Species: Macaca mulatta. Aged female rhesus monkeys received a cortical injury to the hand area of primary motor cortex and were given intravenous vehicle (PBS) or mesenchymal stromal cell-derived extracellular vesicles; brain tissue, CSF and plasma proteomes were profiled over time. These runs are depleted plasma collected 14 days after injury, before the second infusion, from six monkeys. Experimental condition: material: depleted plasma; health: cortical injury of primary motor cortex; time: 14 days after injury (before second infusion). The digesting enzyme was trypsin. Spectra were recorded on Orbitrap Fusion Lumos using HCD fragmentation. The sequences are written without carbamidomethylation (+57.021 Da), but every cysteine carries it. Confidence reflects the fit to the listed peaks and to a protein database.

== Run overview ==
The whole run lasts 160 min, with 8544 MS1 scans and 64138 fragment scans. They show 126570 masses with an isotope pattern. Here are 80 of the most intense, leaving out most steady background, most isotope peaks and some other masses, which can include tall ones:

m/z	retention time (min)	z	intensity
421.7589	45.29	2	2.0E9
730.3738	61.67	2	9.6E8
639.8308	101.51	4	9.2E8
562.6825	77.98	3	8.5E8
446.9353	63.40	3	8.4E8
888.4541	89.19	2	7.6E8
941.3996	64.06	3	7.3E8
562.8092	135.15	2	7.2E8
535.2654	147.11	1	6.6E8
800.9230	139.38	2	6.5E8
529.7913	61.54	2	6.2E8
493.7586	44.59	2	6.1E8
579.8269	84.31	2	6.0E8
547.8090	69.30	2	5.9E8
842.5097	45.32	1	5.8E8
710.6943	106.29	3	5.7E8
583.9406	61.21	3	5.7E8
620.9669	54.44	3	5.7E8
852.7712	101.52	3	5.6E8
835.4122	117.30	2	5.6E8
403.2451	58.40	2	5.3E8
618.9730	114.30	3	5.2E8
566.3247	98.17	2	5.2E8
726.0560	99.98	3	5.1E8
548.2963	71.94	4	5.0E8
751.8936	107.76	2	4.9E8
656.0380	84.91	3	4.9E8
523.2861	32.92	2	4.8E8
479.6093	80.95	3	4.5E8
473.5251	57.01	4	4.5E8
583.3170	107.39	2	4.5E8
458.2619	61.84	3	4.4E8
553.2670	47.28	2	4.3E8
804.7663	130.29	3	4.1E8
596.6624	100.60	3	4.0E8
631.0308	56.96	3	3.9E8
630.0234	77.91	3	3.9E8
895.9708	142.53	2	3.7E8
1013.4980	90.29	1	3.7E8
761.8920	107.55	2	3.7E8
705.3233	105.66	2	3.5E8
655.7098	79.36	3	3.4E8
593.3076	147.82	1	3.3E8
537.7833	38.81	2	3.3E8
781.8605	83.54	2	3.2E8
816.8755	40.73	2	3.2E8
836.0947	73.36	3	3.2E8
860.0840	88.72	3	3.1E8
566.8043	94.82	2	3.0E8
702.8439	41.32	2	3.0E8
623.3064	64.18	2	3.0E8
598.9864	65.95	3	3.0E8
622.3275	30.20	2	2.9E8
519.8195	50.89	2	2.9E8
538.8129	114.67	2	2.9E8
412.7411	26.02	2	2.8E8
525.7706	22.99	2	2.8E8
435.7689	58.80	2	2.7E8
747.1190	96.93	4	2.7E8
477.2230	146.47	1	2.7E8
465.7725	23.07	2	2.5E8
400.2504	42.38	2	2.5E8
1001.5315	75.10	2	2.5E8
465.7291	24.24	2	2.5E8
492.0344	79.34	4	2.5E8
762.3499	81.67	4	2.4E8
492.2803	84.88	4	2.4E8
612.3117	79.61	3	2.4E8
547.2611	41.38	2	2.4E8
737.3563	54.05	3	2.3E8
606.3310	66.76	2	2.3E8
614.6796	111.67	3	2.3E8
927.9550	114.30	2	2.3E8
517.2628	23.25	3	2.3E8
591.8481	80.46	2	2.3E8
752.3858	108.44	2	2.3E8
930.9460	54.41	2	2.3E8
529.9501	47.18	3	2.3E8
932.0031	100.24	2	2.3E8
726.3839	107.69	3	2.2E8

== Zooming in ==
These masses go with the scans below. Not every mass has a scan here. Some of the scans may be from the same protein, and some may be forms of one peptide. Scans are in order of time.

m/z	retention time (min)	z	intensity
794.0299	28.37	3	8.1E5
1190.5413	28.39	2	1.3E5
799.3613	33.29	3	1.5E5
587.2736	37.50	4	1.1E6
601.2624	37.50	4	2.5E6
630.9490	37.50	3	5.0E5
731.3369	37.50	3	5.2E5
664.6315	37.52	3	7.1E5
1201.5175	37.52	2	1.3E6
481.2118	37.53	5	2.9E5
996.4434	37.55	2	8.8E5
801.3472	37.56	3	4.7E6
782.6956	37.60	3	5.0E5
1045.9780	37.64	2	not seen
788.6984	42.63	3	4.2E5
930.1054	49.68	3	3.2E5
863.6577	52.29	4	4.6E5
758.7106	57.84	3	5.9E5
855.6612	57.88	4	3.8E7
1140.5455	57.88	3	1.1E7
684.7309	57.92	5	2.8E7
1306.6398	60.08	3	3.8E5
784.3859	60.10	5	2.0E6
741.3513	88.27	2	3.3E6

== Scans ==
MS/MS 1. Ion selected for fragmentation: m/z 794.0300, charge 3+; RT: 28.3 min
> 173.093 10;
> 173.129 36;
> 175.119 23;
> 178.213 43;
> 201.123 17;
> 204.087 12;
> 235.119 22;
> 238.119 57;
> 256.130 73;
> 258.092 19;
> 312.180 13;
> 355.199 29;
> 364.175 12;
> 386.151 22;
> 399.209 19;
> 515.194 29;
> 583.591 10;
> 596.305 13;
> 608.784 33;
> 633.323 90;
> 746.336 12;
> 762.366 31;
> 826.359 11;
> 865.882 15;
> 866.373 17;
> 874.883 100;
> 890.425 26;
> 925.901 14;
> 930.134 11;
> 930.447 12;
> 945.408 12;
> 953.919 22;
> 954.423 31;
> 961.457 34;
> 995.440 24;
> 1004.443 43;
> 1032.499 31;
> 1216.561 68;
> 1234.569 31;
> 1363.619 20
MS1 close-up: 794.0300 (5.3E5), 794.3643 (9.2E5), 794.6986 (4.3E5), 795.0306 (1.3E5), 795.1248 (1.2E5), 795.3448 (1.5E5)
Peptide: ATTVTGTPCQEW[Oxidation]AAQEPHSHR, 90%
Annotated peaks: [(175.119, "y1"), (312.180, "y2"), (399.209, "y3"), (633.323, "y5"), (762.366, "y6"), (890.425, "y7"), (961.457, "y8"), (1032.499, "y9"), (1234.569, "y10"), (1363.619, "y11"), (746.336, "y12²⁺"), (826.359, "y13²⁺"), (874.883, "y14²⁺"), (953.919, "y16²⁺"), (1004.443, "y17²⁺"), (173.093, "b2"), (1216.561, "y10-H2O"), (608.784, "y10-H2O²⁺"), (865.882, "y14-H2O²⁺"), (866.373, "y14-NH3²⁺"), (945.408, "y16-NH3²⁺"), (995.440, "y17-H2O²⁺"), (256.130, "b3-H2O"), (355.199, "b4-H2O"), (173.129, "internal TV-CO"), (201.123, "internal TV"), (235.119, "internal PH"), (258.092, "internal PC"), (386.151, "internal PCQ"), (515.194, "internal PCQE"), (954.423, "y16²⁺ M+1")]

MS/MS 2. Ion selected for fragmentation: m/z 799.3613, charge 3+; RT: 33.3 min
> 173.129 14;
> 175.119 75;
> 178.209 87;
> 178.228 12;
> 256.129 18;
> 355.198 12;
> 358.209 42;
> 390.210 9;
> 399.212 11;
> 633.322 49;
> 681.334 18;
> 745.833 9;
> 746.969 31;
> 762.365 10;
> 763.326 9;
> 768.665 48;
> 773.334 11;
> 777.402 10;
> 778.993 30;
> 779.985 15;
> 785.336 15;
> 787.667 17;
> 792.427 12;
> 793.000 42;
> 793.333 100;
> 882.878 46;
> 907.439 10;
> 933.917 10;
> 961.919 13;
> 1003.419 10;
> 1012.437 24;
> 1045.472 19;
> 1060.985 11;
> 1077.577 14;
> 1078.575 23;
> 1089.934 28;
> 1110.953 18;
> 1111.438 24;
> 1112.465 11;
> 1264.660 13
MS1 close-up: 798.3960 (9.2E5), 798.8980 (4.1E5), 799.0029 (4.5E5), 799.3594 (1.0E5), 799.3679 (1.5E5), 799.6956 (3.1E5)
Peptide: ATTVTGTPCQEW[Dioxidation]AAQEPHSHR, 35%
Annotated peaks: [(175.119, "y1"), (399.212, "y3"), (633.322, "y5"), (762.365, "y6"), (882.878, "y14²⁺"), (961.919, "y16²⁺"), (1012.437, "y17²⁺"), (256.129, "b3-H2O"), (355.198, "b4-H2O")]

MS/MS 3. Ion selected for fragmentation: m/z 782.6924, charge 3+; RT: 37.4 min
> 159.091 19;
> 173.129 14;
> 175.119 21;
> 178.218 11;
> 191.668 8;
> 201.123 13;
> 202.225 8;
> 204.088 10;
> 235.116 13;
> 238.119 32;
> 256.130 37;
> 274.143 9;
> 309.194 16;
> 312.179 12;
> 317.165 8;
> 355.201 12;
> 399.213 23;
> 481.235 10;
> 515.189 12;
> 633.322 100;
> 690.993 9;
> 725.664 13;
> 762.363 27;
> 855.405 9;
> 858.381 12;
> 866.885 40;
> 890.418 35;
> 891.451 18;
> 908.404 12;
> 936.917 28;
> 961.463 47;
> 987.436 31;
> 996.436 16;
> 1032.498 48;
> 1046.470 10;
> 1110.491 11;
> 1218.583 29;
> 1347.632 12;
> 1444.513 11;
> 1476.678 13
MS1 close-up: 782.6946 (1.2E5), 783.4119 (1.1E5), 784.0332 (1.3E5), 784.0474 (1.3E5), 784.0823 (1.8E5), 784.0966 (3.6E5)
Relative to scan 1, this peptide measures about 34.01 Da lighter. Recurring here: scan 1's y1, y2, y3, y5, y6, y7, y8 and y9. Moved by the same mass, divided by the ion's charge: that scan's y16²⁺ to 936.917, y17²⁺ to 987.436.
Peptide: ATTVTGT[Dehydrated]PCQEWAAQEPHSHR, 90%
Annotated peaks: [(175.119, "y1"), (312.179, "y2"), (399.213, "y3"), (633.322, "y5"), (317.165, "y5²⁺"), (762.363, "y6"), (890.418, "y7"), (961.463, "y8"), (481.235, "y8²⁺"), (1032.498, "y9"), (1218.583, "y10"), (1347.632, "y11"), (866.885, "y14²⁺"), (908.404, "y15²⁺"), (936.917, "y16²⁺"), (987.436, "y17²⁺"), (274.143, "b3"), (858.381, "y14-NH3²⁺"), (256.130, "b3-H2O"), (355.201, "b4-H2O"), (1110.491, "b11-H2O"), (173.129, "internal TV-CO"), (201.123, "internal TV"), (238.119, "internal GT[Dehydrated]P"), (159.091, "Imm-W")]

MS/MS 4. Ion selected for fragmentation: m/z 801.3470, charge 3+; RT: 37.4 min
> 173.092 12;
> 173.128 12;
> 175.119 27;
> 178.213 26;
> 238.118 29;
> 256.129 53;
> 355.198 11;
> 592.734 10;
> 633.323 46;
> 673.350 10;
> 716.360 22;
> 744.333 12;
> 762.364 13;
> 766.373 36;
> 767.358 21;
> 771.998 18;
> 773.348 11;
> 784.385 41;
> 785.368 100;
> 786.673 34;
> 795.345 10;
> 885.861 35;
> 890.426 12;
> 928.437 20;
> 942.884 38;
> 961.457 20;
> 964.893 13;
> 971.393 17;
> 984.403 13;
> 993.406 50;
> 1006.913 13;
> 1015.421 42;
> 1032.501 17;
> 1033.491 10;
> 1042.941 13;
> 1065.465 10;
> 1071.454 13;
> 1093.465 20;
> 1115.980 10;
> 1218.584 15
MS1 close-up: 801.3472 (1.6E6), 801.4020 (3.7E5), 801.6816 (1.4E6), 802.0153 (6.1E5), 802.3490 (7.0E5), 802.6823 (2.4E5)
Compared with scan 1, this peptide measures about 21.95 Da heavier. Recurring here: scan 1's b2, y1, y5, y6, y7, y8 and y9. Moved by the same mass, divided by the ion's charge: that scan's y14²⁺ to 885.861, y16²⁺ to 964.893, y17²⁺ to 1015.421.
Peptide: ATTVTGTPCQEWAAQEPHSHR plus a calcium ion in place of two protons (+37.947 Da), site not determined, 90%
Annotated peaks: [(175.119, "y1"), (633.323, "y5"), (762.364, "y6"), (890.426, "y7"), (961.457, "y8"), (1032.501, "y9"), (1218.584, "y10"), (885.861, "y14²⁺"), (964.893, "y16²⁺"), (1015.421, "y17²⁺"), (173.092, "b2"), (1006.913, "y17-NH3²⁺"), (256.129, "b3-H2O"), (355.198, "b4-H2O"), (993.406, "b18-H2O²⁺"), (795.345, "p-H2O³⁺")]

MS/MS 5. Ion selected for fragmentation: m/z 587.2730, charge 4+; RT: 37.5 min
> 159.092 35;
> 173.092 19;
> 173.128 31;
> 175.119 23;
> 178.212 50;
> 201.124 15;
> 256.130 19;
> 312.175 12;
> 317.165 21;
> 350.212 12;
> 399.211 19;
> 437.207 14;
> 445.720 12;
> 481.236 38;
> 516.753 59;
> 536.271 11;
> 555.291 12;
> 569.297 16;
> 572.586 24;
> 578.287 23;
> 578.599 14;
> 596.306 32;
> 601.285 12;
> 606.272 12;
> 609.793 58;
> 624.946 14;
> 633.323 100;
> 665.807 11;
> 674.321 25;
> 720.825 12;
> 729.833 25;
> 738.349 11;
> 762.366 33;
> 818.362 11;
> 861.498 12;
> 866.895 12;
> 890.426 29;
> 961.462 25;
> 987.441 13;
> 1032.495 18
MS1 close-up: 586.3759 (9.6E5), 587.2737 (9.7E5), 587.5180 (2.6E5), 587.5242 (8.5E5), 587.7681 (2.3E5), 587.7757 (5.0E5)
Peptide: ATTVT[Dehydrated]GTPCQEWAAQEPHSHR, 45% or ATTVTGT[Dehydrated]PCQEWAAQEPHSHR, 40%
The peaks do not settle the modification site.
Annotated peaks, assuming the first: [(175.119, "y1"), (312.175, "y2"), (399.211, "y3"), (536.271, "y4"), (633.323, "y5"), (317.165, "y5²⁺"), (762.366, "y6"), (890.426, "y7"), (445.720, "y7²⁺"), (961.462, "y8"), (481.236, "y8²⁺"), (1032.495, "y9"), (516.753, "y9²⁺"), (609.793, "y10²⁺"), (674.321, "y11²⁺"), (738.349, "y12²⁺"), (818.362, "y13²⁺"), (866.895, "y14²⁺"), (987.441, "y17²⁺"), (173.092, "b2"), (437.207, "y7-NH3²⁺"), (601.285, "y10-NH3²⁺"), (665.807, "y11-NH3²⁺"), (729.833, "y12-NH3²⁺"), (256.130, "b3-H2O"), (596.306, "b7-H2O"), (173.128, "internal TV-CO"), (201.124, "internal TV"), (159.092, "Imm-W")]

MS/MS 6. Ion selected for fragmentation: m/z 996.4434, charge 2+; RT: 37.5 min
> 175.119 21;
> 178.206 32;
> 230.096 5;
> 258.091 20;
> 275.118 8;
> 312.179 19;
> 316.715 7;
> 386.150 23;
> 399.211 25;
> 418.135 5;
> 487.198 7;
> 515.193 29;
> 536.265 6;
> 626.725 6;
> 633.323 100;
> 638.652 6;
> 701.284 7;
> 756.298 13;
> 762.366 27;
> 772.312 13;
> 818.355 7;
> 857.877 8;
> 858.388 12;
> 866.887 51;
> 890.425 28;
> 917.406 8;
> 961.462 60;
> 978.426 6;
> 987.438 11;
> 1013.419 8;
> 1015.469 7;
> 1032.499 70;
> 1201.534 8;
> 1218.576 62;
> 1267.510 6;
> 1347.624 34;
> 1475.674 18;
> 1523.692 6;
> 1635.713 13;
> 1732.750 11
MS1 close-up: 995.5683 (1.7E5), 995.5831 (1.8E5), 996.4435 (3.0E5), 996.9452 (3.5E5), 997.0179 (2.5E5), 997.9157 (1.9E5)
Against scan 3, the neutral mass is about 354.18 Da lighter. The peaks in common include scan 3's y5, y6, y7, y8, y9, y10, y11 and y14²⁺.
Peptide: TGTPCQEWAAQEPHSHR, 99%
Annotated peaks: [(175.119, "y1"), (312.179, "y2"), (399.211, "y3"), (536.265, "y4"), (633.323, "y5"), (762.366, "y6"), (890.425, "y7"), (961.462, "y8"), (1032.499, "y9"), (1218.576, "y10"), (1347.624, "y11"), (1475.674, "y12"), (1635.713, "y13"), (818.355, "y13²⁺"), (1732.750, "y14"), (866.887, "y14²⁺"), (917.406, "y15²⁺"), (1015.469, "y9-NH3"), (857.877, "y14-H2O²⁺"), (756.298, "b7-H2O"), (1013.419, "b9-H2O"), (987.438, "p-H2O²⁺"), (230.096, "internal PC-CO"), (258.091, "internal PC"), (386.150, "internal PCQ"), (487.198, "internal TPCQ"), (515.193, "internal PCQE"), (772.312, "internal PCQEWA")]

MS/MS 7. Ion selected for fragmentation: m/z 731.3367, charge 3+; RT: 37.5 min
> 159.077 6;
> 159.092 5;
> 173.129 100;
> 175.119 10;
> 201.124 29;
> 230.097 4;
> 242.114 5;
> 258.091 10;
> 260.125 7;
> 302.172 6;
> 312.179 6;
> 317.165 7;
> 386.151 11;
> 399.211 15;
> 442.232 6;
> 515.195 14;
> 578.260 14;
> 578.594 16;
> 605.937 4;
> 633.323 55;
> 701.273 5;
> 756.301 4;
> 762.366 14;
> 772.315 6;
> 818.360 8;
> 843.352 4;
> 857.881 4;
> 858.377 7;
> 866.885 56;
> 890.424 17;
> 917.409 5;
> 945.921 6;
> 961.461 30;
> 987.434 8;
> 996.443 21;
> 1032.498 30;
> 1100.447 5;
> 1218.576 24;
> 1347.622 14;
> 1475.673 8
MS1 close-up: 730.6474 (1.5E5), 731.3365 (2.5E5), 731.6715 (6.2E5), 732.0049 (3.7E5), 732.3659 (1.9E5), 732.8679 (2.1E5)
Compared with scan 6, the neutral mass is about 200.12 Da heavier. The peaks in common include scan 6's y8, y9, y10, y11, y12, y13²⁺, y14²⁺ and y15²⁺.
Peptide: TVTGTPCQEWAAQEPHSHR, 99%
Annotated peaks: [(175.119, "y1"), (312.179, "y2"), (399.211, "y3"), (633.323, "y5"), (317.165, "y5²⁺"), (762.366, "y6"), (890.424, "y7"), (961.461, "y8"), (1032.498, "y9"), (1218.576, "y10"), (1347.622, "y11"), (1475.673, "y12"), (818.360, "y13²⁺"), (866.885, "y14²⁺"), (917.409, "y15²⁺"), (945.921, "y16²⁺"), (996.443, "y17²⁺"), (201.124, "b2"), (302.172, "b3"), (260.125, "y4-NH3²⁺"), (857.881, "y14-H2O²⁺"), (858.377, "y14-NH3²⁺"), (987.434, "y17-H2O²⁺"), (442.232, "b5-H2O"), (173.129, "a2"), (159.077, "internal TG"), (230.097, "internal PC-CO"), (258.091, "internal PC"), (386.151, "internal PCQ"), (515.195, "internal PCQE"), (701.273, "internal PCQEW"), (772.315, "internal PCQEWA"), (159.092, "Imm-W")]

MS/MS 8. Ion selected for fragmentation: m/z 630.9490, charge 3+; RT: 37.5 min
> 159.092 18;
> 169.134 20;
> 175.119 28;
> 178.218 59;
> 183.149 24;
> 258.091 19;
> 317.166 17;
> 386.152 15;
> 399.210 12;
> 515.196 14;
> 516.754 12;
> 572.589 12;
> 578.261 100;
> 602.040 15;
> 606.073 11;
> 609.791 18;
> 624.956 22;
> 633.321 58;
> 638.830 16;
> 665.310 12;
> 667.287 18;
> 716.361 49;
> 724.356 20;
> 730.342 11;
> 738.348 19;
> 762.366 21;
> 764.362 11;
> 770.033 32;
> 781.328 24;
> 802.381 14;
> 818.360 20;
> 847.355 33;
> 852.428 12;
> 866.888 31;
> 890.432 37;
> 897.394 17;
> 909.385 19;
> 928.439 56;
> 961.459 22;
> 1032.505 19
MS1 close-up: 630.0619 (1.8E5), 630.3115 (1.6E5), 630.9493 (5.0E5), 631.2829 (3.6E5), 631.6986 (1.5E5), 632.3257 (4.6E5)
Relative to scan 6, the neutral mass is about 101.05 Da lighter. Recurring here: scan 6's y3, y5, y6, y7, y8, y9, y13²⁺ and y14²⁺.
Peptide: GTPCQEWAAQEPHSHR, 99%
Annotated peaks: [(175.119, "y1"), (399.210, "y3"), (633.321, "y5"), (317.166, "y5²⁺"), (762.366, "y6"), (890.432, "y7"), (961.459, "y8"), (1032.505, "y9"), (516.754, "y9²⁺"), (609.791, "y10²⁺"), (738.348, "y12²⁺"), (818.360, "y13²⁺"), (866.888, "y14²⁺"), (578.261, "y14³⁺"), (665.310, "y11-H2O²⁺"), (781.328, "b14-H2O²⁺"), (624.956, "p-H2O³⁺"), (386.152, "internal PCQ"), (515.196, "internal PCQE"), (159.092, "Imm-W")]

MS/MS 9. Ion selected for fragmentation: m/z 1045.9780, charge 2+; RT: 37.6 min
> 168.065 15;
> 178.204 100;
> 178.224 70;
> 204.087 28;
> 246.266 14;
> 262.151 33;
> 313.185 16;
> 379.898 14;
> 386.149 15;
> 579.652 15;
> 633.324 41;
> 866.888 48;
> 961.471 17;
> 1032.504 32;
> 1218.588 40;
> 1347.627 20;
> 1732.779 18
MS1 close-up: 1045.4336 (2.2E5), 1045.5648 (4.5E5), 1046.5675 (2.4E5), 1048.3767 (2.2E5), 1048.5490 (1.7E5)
Compared with scan 6, this peptide measures about 99.07 Da heavier. Recurring here: that scan's y5, y8, y9, y10, y11, y14 and y14²⁺.
Peptide: VTGTPCQEWAAQEPHSHR, 90%
Annotated peaks: [(633.324, "y5"), (961.471, "y8"), (1032.504, "y9"), (1218.588, "y10"), (1347.627, "y11"), (1732.779, "y14"), (866.888, "y14²⁺"), (386.149, "internal PCQ")]

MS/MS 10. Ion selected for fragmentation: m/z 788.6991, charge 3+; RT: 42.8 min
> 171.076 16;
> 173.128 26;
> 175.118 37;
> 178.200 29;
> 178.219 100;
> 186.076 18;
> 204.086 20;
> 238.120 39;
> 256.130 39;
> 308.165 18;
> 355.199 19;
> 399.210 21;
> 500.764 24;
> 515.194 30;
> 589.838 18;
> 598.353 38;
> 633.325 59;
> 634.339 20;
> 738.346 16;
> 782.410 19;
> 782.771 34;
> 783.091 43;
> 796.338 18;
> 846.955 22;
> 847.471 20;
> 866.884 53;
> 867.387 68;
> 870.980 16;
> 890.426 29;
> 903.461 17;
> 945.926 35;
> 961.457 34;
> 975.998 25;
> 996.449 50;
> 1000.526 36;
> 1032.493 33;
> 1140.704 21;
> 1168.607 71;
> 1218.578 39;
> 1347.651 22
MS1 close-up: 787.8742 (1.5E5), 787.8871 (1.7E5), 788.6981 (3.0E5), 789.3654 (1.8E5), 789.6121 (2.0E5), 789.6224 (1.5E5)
Compared with scan 1, the neutral mass is about 15.99 Da lighter. Shared peaks include scan 1's y1, y3, y5, y7, y8 and y9. Moved by the same mass, divided by the ion's charge: scan 1's y10 to 1218.578, y12²⁺ to 738.346, y14²⁺ to 866.884, y16²⁺ to 945.926, y17²⁺ to 996.449.
Peptide: ATTVTGTPCQEWAAQEPHSHR, 99%
Annotated peaks: [(175.118, "y1"), (399.210, "y3"), (633.325, "y5"), (890.426, "y7"), (961.457, "y8"), (1032.493, "y9"), (1218.578, "y10"), (738.346, "y12²⁺"), (866.884, "y14²⁺"), (945.926, "y16²⁺"), (996.449, "y17²⁺"), (308.165, "y5-H2O²⁺"), (256.130, "b3-H2O"), (355.199, "b4-H2O"), (515.194, "internal PCQE"), (867.387, "y14²⁺ M+1")]

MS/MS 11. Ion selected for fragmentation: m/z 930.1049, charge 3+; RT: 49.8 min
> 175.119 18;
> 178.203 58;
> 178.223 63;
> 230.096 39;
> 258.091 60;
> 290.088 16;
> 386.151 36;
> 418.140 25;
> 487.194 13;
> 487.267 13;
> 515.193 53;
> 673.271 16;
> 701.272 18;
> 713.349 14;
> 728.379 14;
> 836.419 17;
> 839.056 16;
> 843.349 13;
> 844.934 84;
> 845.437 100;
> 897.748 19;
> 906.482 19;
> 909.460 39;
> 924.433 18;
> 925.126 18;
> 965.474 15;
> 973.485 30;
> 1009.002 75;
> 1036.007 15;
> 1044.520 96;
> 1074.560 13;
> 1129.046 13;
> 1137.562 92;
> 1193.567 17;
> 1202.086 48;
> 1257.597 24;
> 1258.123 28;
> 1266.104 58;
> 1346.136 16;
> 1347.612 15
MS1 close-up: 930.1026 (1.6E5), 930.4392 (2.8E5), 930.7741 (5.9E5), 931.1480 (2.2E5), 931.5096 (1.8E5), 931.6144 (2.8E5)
Peptide: PCQEWAAQEPHSHRIFTPETNPR, 99%
Annotated peaks: [(175.119, "y1"), (487.267, "y4"), (713.349, "y6"), (1074.560, "y9"), (844.934, "y14²⁺"), (909.460, "y15²⁺"), (973.485, "y16²⁺"), (1009.002, "y17²⁺"), (1044.520, "y18²⁺"), (1137.562, "y19²⁺"), (1202.086, "y20²⁺"), (1266.104, "y21²⁺"), (1346.136, "y22²⁺"), (258.091, "b2"), (386.151, "b3"), (515.193, "b4"), (701.272, "b5"), (843.349, "b7"), (836.419, "y14-NH3²⁺"), (1036.007, "y18-NH3²⁺"), (1129.046, "y19-NH3²⁺"), (1193.567, "y20-NH3²⁺"), (1257.597, "y21-NH3²⁺"), (230.096, "a2"), (487.194, "a4"), (924.433, "p-NH3³⁺"), (418.140, "internal CQE"), (845.437, "y14²⁺ M+1")]

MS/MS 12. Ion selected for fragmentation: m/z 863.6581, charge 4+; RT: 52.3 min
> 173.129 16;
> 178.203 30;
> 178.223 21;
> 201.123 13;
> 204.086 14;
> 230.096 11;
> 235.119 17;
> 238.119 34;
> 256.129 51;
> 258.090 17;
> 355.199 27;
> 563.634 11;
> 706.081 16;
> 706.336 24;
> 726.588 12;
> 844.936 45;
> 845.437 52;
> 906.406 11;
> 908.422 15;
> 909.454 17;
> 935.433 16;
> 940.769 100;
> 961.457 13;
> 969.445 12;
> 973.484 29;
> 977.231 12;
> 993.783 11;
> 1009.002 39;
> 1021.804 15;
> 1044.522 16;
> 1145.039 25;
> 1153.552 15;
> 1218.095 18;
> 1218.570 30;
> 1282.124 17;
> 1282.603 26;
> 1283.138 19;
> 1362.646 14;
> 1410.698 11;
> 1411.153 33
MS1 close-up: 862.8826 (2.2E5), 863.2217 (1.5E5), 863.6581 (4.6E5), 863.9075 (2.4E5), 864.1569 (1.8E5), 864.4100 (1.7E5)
Peptide: ATTVTGTPCQEW[Dioxidation]AAQEPHSHRIFTPETNPR, 40%
Annotated peaks: [(961.457, "y8"), (844.936, "y14²⁺"), (563.634, "y14³⁺"), (909.454, "y15²⁺"), (973.484, "y16²⁺"), (1009.002, "y17²⁺"), (1044.522, "y18²⁺"), (1153.552, "y19²⁺"), (1218.095, "y20²⁺"), (1282.124, "y21²⁺"), (908.422, "y22³⁺"), (940.769, "y23³⁺"), (1145.039, "y19-NH3²⁺"), (256.129, "b3-H2O"), (355.199, "b4-H2O"), (173.129, "internal TV-CO"), (201.123, "internal TV"), (230.096, "internal PC-CO"), (235.119, "internal PH"), (258.090, "internal PC"), (845.437, "y14²⁺ M+1")]

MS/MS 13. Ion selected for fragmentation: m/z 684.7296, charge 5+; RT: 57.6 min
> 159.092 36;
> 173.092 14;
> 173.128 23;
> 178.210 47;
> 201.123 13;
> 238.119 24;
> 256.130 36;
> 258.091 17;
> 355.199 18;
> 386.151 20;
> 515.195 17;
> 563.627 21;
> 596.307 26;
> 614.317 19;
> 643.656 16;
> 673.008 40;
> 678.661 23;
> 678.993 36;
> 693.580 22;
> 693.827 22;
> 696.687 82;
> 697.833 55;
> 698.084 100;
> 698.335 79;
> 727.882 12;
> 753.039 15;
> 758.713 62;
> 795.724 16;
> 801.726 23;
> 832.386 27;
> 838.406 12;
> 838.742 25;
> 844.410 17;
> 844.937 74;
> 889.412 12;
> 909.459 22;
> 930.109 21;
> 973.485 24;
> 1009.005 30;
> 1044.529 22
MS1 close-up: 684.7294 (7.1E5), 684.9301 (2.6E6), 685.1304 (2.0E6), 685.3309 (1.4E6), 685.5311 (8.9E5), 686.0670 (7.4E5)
Relative to scan 11, the neutral mass is about 631.32 Da heavier. The peaks in common include scan 11's y14²⁺, y15²⁺, y16²⁺, y17²⁺ and y18²⁺. Shifted by that mass: that scan's b2 to 889.412 (b9 here).
Peptide: ATTVTGTPCQEWAAQEPHSHRIFTPETNPR, 90%
Annotated peaks: [(727.882, "y12²⁺"), (844.937, "y14²⁺"), (563.627, "y14³⁺"), (909.459, "y15²⁺"), (973.485, "y16²⁺"), (1009.005, "y17²⁺"), (673.008, "y17³⁺"), (1044.529, "y18²⁺"), (696.687, "y18³⁺"), (758.713, "y19³⁺"), (801.726, "y20³⁺"), (844.410, "y21³⁺"), (930.109, "y23³⁺"), (173.092, "b2"), (889.412, "b9"), (256.130, "b3-H2O"), (355.199, "b4-H2O"), (614.317, "b7-H2O"), (173.128, "internal TV-CO"), (201.123, "internal TV"), (258.091, "internal PC"), (386.151, "internal PCQ"), (515.195, "internal PCQE"), (159.092, "Imm-W")]

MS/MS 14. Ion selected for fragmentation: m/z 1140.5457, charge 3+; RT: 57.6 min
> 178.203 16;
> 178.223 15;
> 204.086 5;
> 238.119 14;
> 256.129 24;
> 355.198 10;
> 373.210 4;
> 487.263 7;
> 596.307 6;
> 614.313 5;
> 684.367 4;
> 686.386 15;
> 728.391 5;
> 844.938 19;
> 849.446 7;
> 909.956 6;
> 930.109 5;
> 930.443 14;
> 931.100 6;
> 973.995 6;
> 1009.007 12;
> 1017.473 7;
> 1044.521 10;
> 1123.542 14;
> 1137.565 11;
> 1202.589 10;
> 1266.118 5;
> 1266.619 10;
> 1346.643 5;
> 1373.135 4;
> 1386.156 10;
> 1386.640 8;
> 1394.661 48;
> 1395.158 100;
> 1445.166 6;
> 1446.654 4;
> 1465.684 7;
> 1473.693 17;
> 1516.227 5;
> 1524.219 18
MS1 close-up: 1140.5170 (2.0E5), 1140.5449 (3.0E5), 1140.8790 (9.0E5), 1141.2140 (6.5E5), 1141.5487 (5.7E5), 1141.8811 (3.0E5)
Same neutral mass as scan 13, in a different charge state and at about the same time. Recurring here: scan 13's y14²⁺, y17²⁺ and y18²⁺.
Peptide: ATTVTGTPCQEWAAQEPHSHRIFTPETNPR, 90%
Annotated peaks: [(487.263, "y4"), (684.367, "y11²⁺"), (844.938, "y14²⁺"), (1009.007, "y17²⁺"), (1044.521, "y18²⁺"), (1137.565, "y19²⁺"), (1266.118, "y21²⁺"), (1394.661, "y23²⁺"), (1473.693, "y25²⁺"), (1524.219, "y26²⁺"), (373.210, "b4"), (1017.473, "b10"), (1386.156, "y23-NH3²⁺"), (256.129, "b3-H2O"), (355.198, "b4-H2O"), (614.313, "b7-H2O"), (1266.619, "y21²⁺ M+1"), (1395.158, "y23²⁺ M+1")]

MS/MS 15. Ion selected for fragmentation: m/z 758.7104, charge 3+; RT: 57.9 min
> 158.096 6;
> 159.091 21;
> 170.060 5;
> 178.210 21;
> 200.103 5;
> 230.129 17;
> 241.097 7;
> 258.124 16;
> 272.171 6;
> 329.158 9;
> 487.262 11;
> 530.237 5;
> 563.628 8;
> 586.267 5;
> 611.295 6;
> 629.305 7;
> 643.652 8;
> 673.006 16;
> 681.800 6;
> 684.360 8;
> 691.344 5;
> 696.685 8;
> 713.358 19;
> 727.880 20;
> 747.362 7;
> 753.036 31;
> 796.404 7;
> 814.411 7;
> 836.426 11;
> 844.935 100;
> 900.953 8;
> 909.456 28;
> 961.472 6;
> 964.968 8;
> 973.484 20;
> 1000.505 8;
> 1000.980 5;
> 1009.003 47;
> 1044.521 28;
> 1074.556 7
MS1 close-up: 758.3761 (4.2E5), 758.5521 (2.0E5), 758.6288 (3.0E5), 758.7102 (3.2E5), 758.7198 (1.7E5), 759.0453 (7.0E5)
Compared with scan 11, the neutral mass is about 514.18 Da lighter. Shared peaks include scan 11's y4, y6, y9, y14²⁺, y15²⁺, y16²⁺, y17²⁺ and y18²⁺. Moved by the same mass: scan 11's b7 to 329.158 (b3 here).
Peptide: WAAQEPHSHRIFTPETNPR, 99%
Annotated peaks: [(272.171, "y2"), (487.262, "y4"), (713.358, "y6"), (814.411, "y7"), (961.472, "y8"), (1074.556, "y9"), (684.360, "y11²⁺"), (727.880, "y12²⁺"), (796.404, "y13²⁺"), (844.935, "y14²⁺"), (909.456, "y15²⁺"), (973.484, "y16²⁺"), (1009.003, "y17²⁺"), (673.006, "y17³⁺"), (1044.521, "y18²⁺"), (696.685, "y18³⁺"), (258.124, "b2"), (329.158, "b3"), (586.267, "b5"), (836.426, "y14-NH3²⁺"), (964.968, "y16-NH3²⁺"), (230.129, "a2"), (753.036, "p-NH3³⁺"), (200.103, "internal AQ"), (159.091, "Imm-W")]

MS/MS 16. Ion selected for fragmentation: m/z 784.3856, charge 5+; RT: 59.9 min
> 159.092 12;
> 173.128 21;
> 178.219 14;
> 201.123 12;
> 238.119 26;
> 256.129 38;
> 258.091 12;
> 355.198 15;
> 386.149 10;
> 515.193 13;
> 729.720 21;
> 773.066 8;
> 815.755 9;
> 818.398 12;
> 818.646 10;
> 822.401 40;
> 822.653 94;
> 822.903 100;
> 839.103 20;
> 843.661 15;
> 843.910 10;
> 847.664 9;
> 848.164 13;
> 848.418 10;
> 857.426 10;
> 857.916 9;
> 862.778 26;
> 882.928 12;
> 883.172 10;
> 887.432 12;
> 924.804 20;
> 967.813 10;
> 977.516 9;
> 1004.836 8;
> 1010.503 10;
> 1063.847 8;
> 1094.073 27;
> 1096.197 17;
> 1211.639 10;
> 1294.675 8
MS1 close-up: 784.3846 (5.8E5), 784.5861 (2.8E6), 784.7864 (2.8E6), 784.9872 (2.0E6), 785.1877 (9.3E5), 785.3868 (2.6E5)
Against scan 13, the neutral mass is about 498.28 Da heavier. Shifted by that mass, divided by the ion's charge: scan 13's y14²⁺ to 1094.073 (y19²⁺ here), y14³⁺ to 729.720 (y19³⁺ here), y17³⁺ to 839.103 (y22³⁺ here), y18³⁺ to 862.778 (y23³⁺ here), y19³⁺ to 924.804 (y24³⁺ here).
Peptide: ATTVTGTPCQEWAAQEPHSHRIFTPETNPRAGLEK, 90%
Annotated peaks: [(1211.639, "y11"), (1094.073, "y19²⁺"), (729.720, "y19³⁺"), (839.103, "y22³⁺"), (862.778, "y23³⁺"), (924.804, "y24³⁺"), (967.813, "y25³⁺"), (1010.503, "y26³⁺"), (1063.847, "y27³⁺"), (1096.197, "y28³⁺"), (1294.675, "y12-H2O"), (256.129, "b3-H2O"), (355.198, "b4-H2O"), (386.149, "internal PCQ"), (515.193, "internal PCQE"), (159.092, "Imm-W")]

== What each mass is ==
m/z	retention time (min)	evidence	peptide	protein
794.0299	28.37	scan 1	ATTVTGTPCQEW[Oxidation]AAQEPHSHR	PLG
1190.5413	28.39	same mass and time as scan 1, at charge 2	ATTVTGTPCQEW[Oxidation]AAQEPHSHR	PLG
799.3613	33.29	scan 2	ATTVTGTPCQEW[Dioxidation]AAQEPHSHR (only a guess)	PLG, if the peptide is right
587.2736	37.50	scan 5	ATTVT[Dehydrated]GTPCQEWAAQEPHSHR (site uncertain)	PLG
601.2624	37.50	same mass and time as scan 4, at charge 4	ATTVTGTPCQEWAAQEPHSHR + a calcium ion in place of two protons (+37.947 Da) (site open)	PLG
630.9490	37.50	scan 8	GTPCQEWAAQEPHSHR	PLG
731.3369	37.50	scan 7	TVTGTPCQEWAAQEPHSHR	PLG
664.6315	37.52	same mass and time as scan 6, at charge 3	TGTPCQEWAAQEPHSHR	PLG
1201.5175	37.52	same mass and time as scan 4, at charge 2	ATTVTGTPCQEWAAQEPHSHR with a calcium ion in place of two protons (+37.947 Da); the site is not settled	PLG
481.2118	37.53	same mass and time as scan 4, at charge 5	ATTVTGTPCQEWAAQEPHSHR + a calcium ion in place of two protons (+37.947 Da) (site open)	PLG
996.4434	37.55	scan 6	TGTPCQEWAAQEPHSHR	PLG
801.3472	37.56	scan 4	ATTVTGTPCQEWAAQEPHSHR with a calcium ion in place of two protons (+37.947 Da) (unlocalised)	PLG
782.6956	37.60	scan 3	ATTVTGT[Dehydrated]PCQEWAAQEPHSHR	PLG
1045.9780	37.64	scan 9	VTGTPCQEWAAQEPHSHR	PLG
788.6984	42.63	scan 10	ATTVTGTPCQEWAAQEPHSHR	PLG
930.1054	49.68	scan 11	PCQEWAAQEPHSHRIFTPETNPR	PLG
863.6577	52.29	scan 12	ATTVTGTPCQEW[Dioxidation]AAQEPHSHRIFTPETNPR (only a guess)	PLG, if the peptide is right
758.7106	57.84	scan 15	WAAQEPHSHRIFTPETNPR	PLG
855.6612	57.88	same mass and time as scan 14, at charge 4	ATTVTGTPCQEWAAQEPHSHRIFTPETNPR	PLG
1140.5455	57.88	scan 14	ATTVTGTPCQEWAAQEPHSHRIFTPETNPR	PLG
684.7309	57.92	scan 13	ATTVTGTPCQEWAAQEPHSHRIFTPETNPR	PLG
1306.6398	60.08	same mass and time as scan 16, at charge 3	ATTVTGTPCQEWAAQEPHSHRIFTPETNPRAGLEK	PLG
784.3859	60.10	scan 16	ATTVTGTPCQEWAAQEPHSHRIFTPETNPRAGLEK	PLG
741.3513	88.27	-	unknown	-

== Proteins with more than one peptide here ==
- Scans 1, 3, 4, 5, 6, 7, 8, 9, 10, 11, 13, 14, 15 and 16: 9 peptides of Plasminogen (PLG, P12545). These scans cover residues 494-528 of its 810 residues. Scans 2 and 12 may belong here too.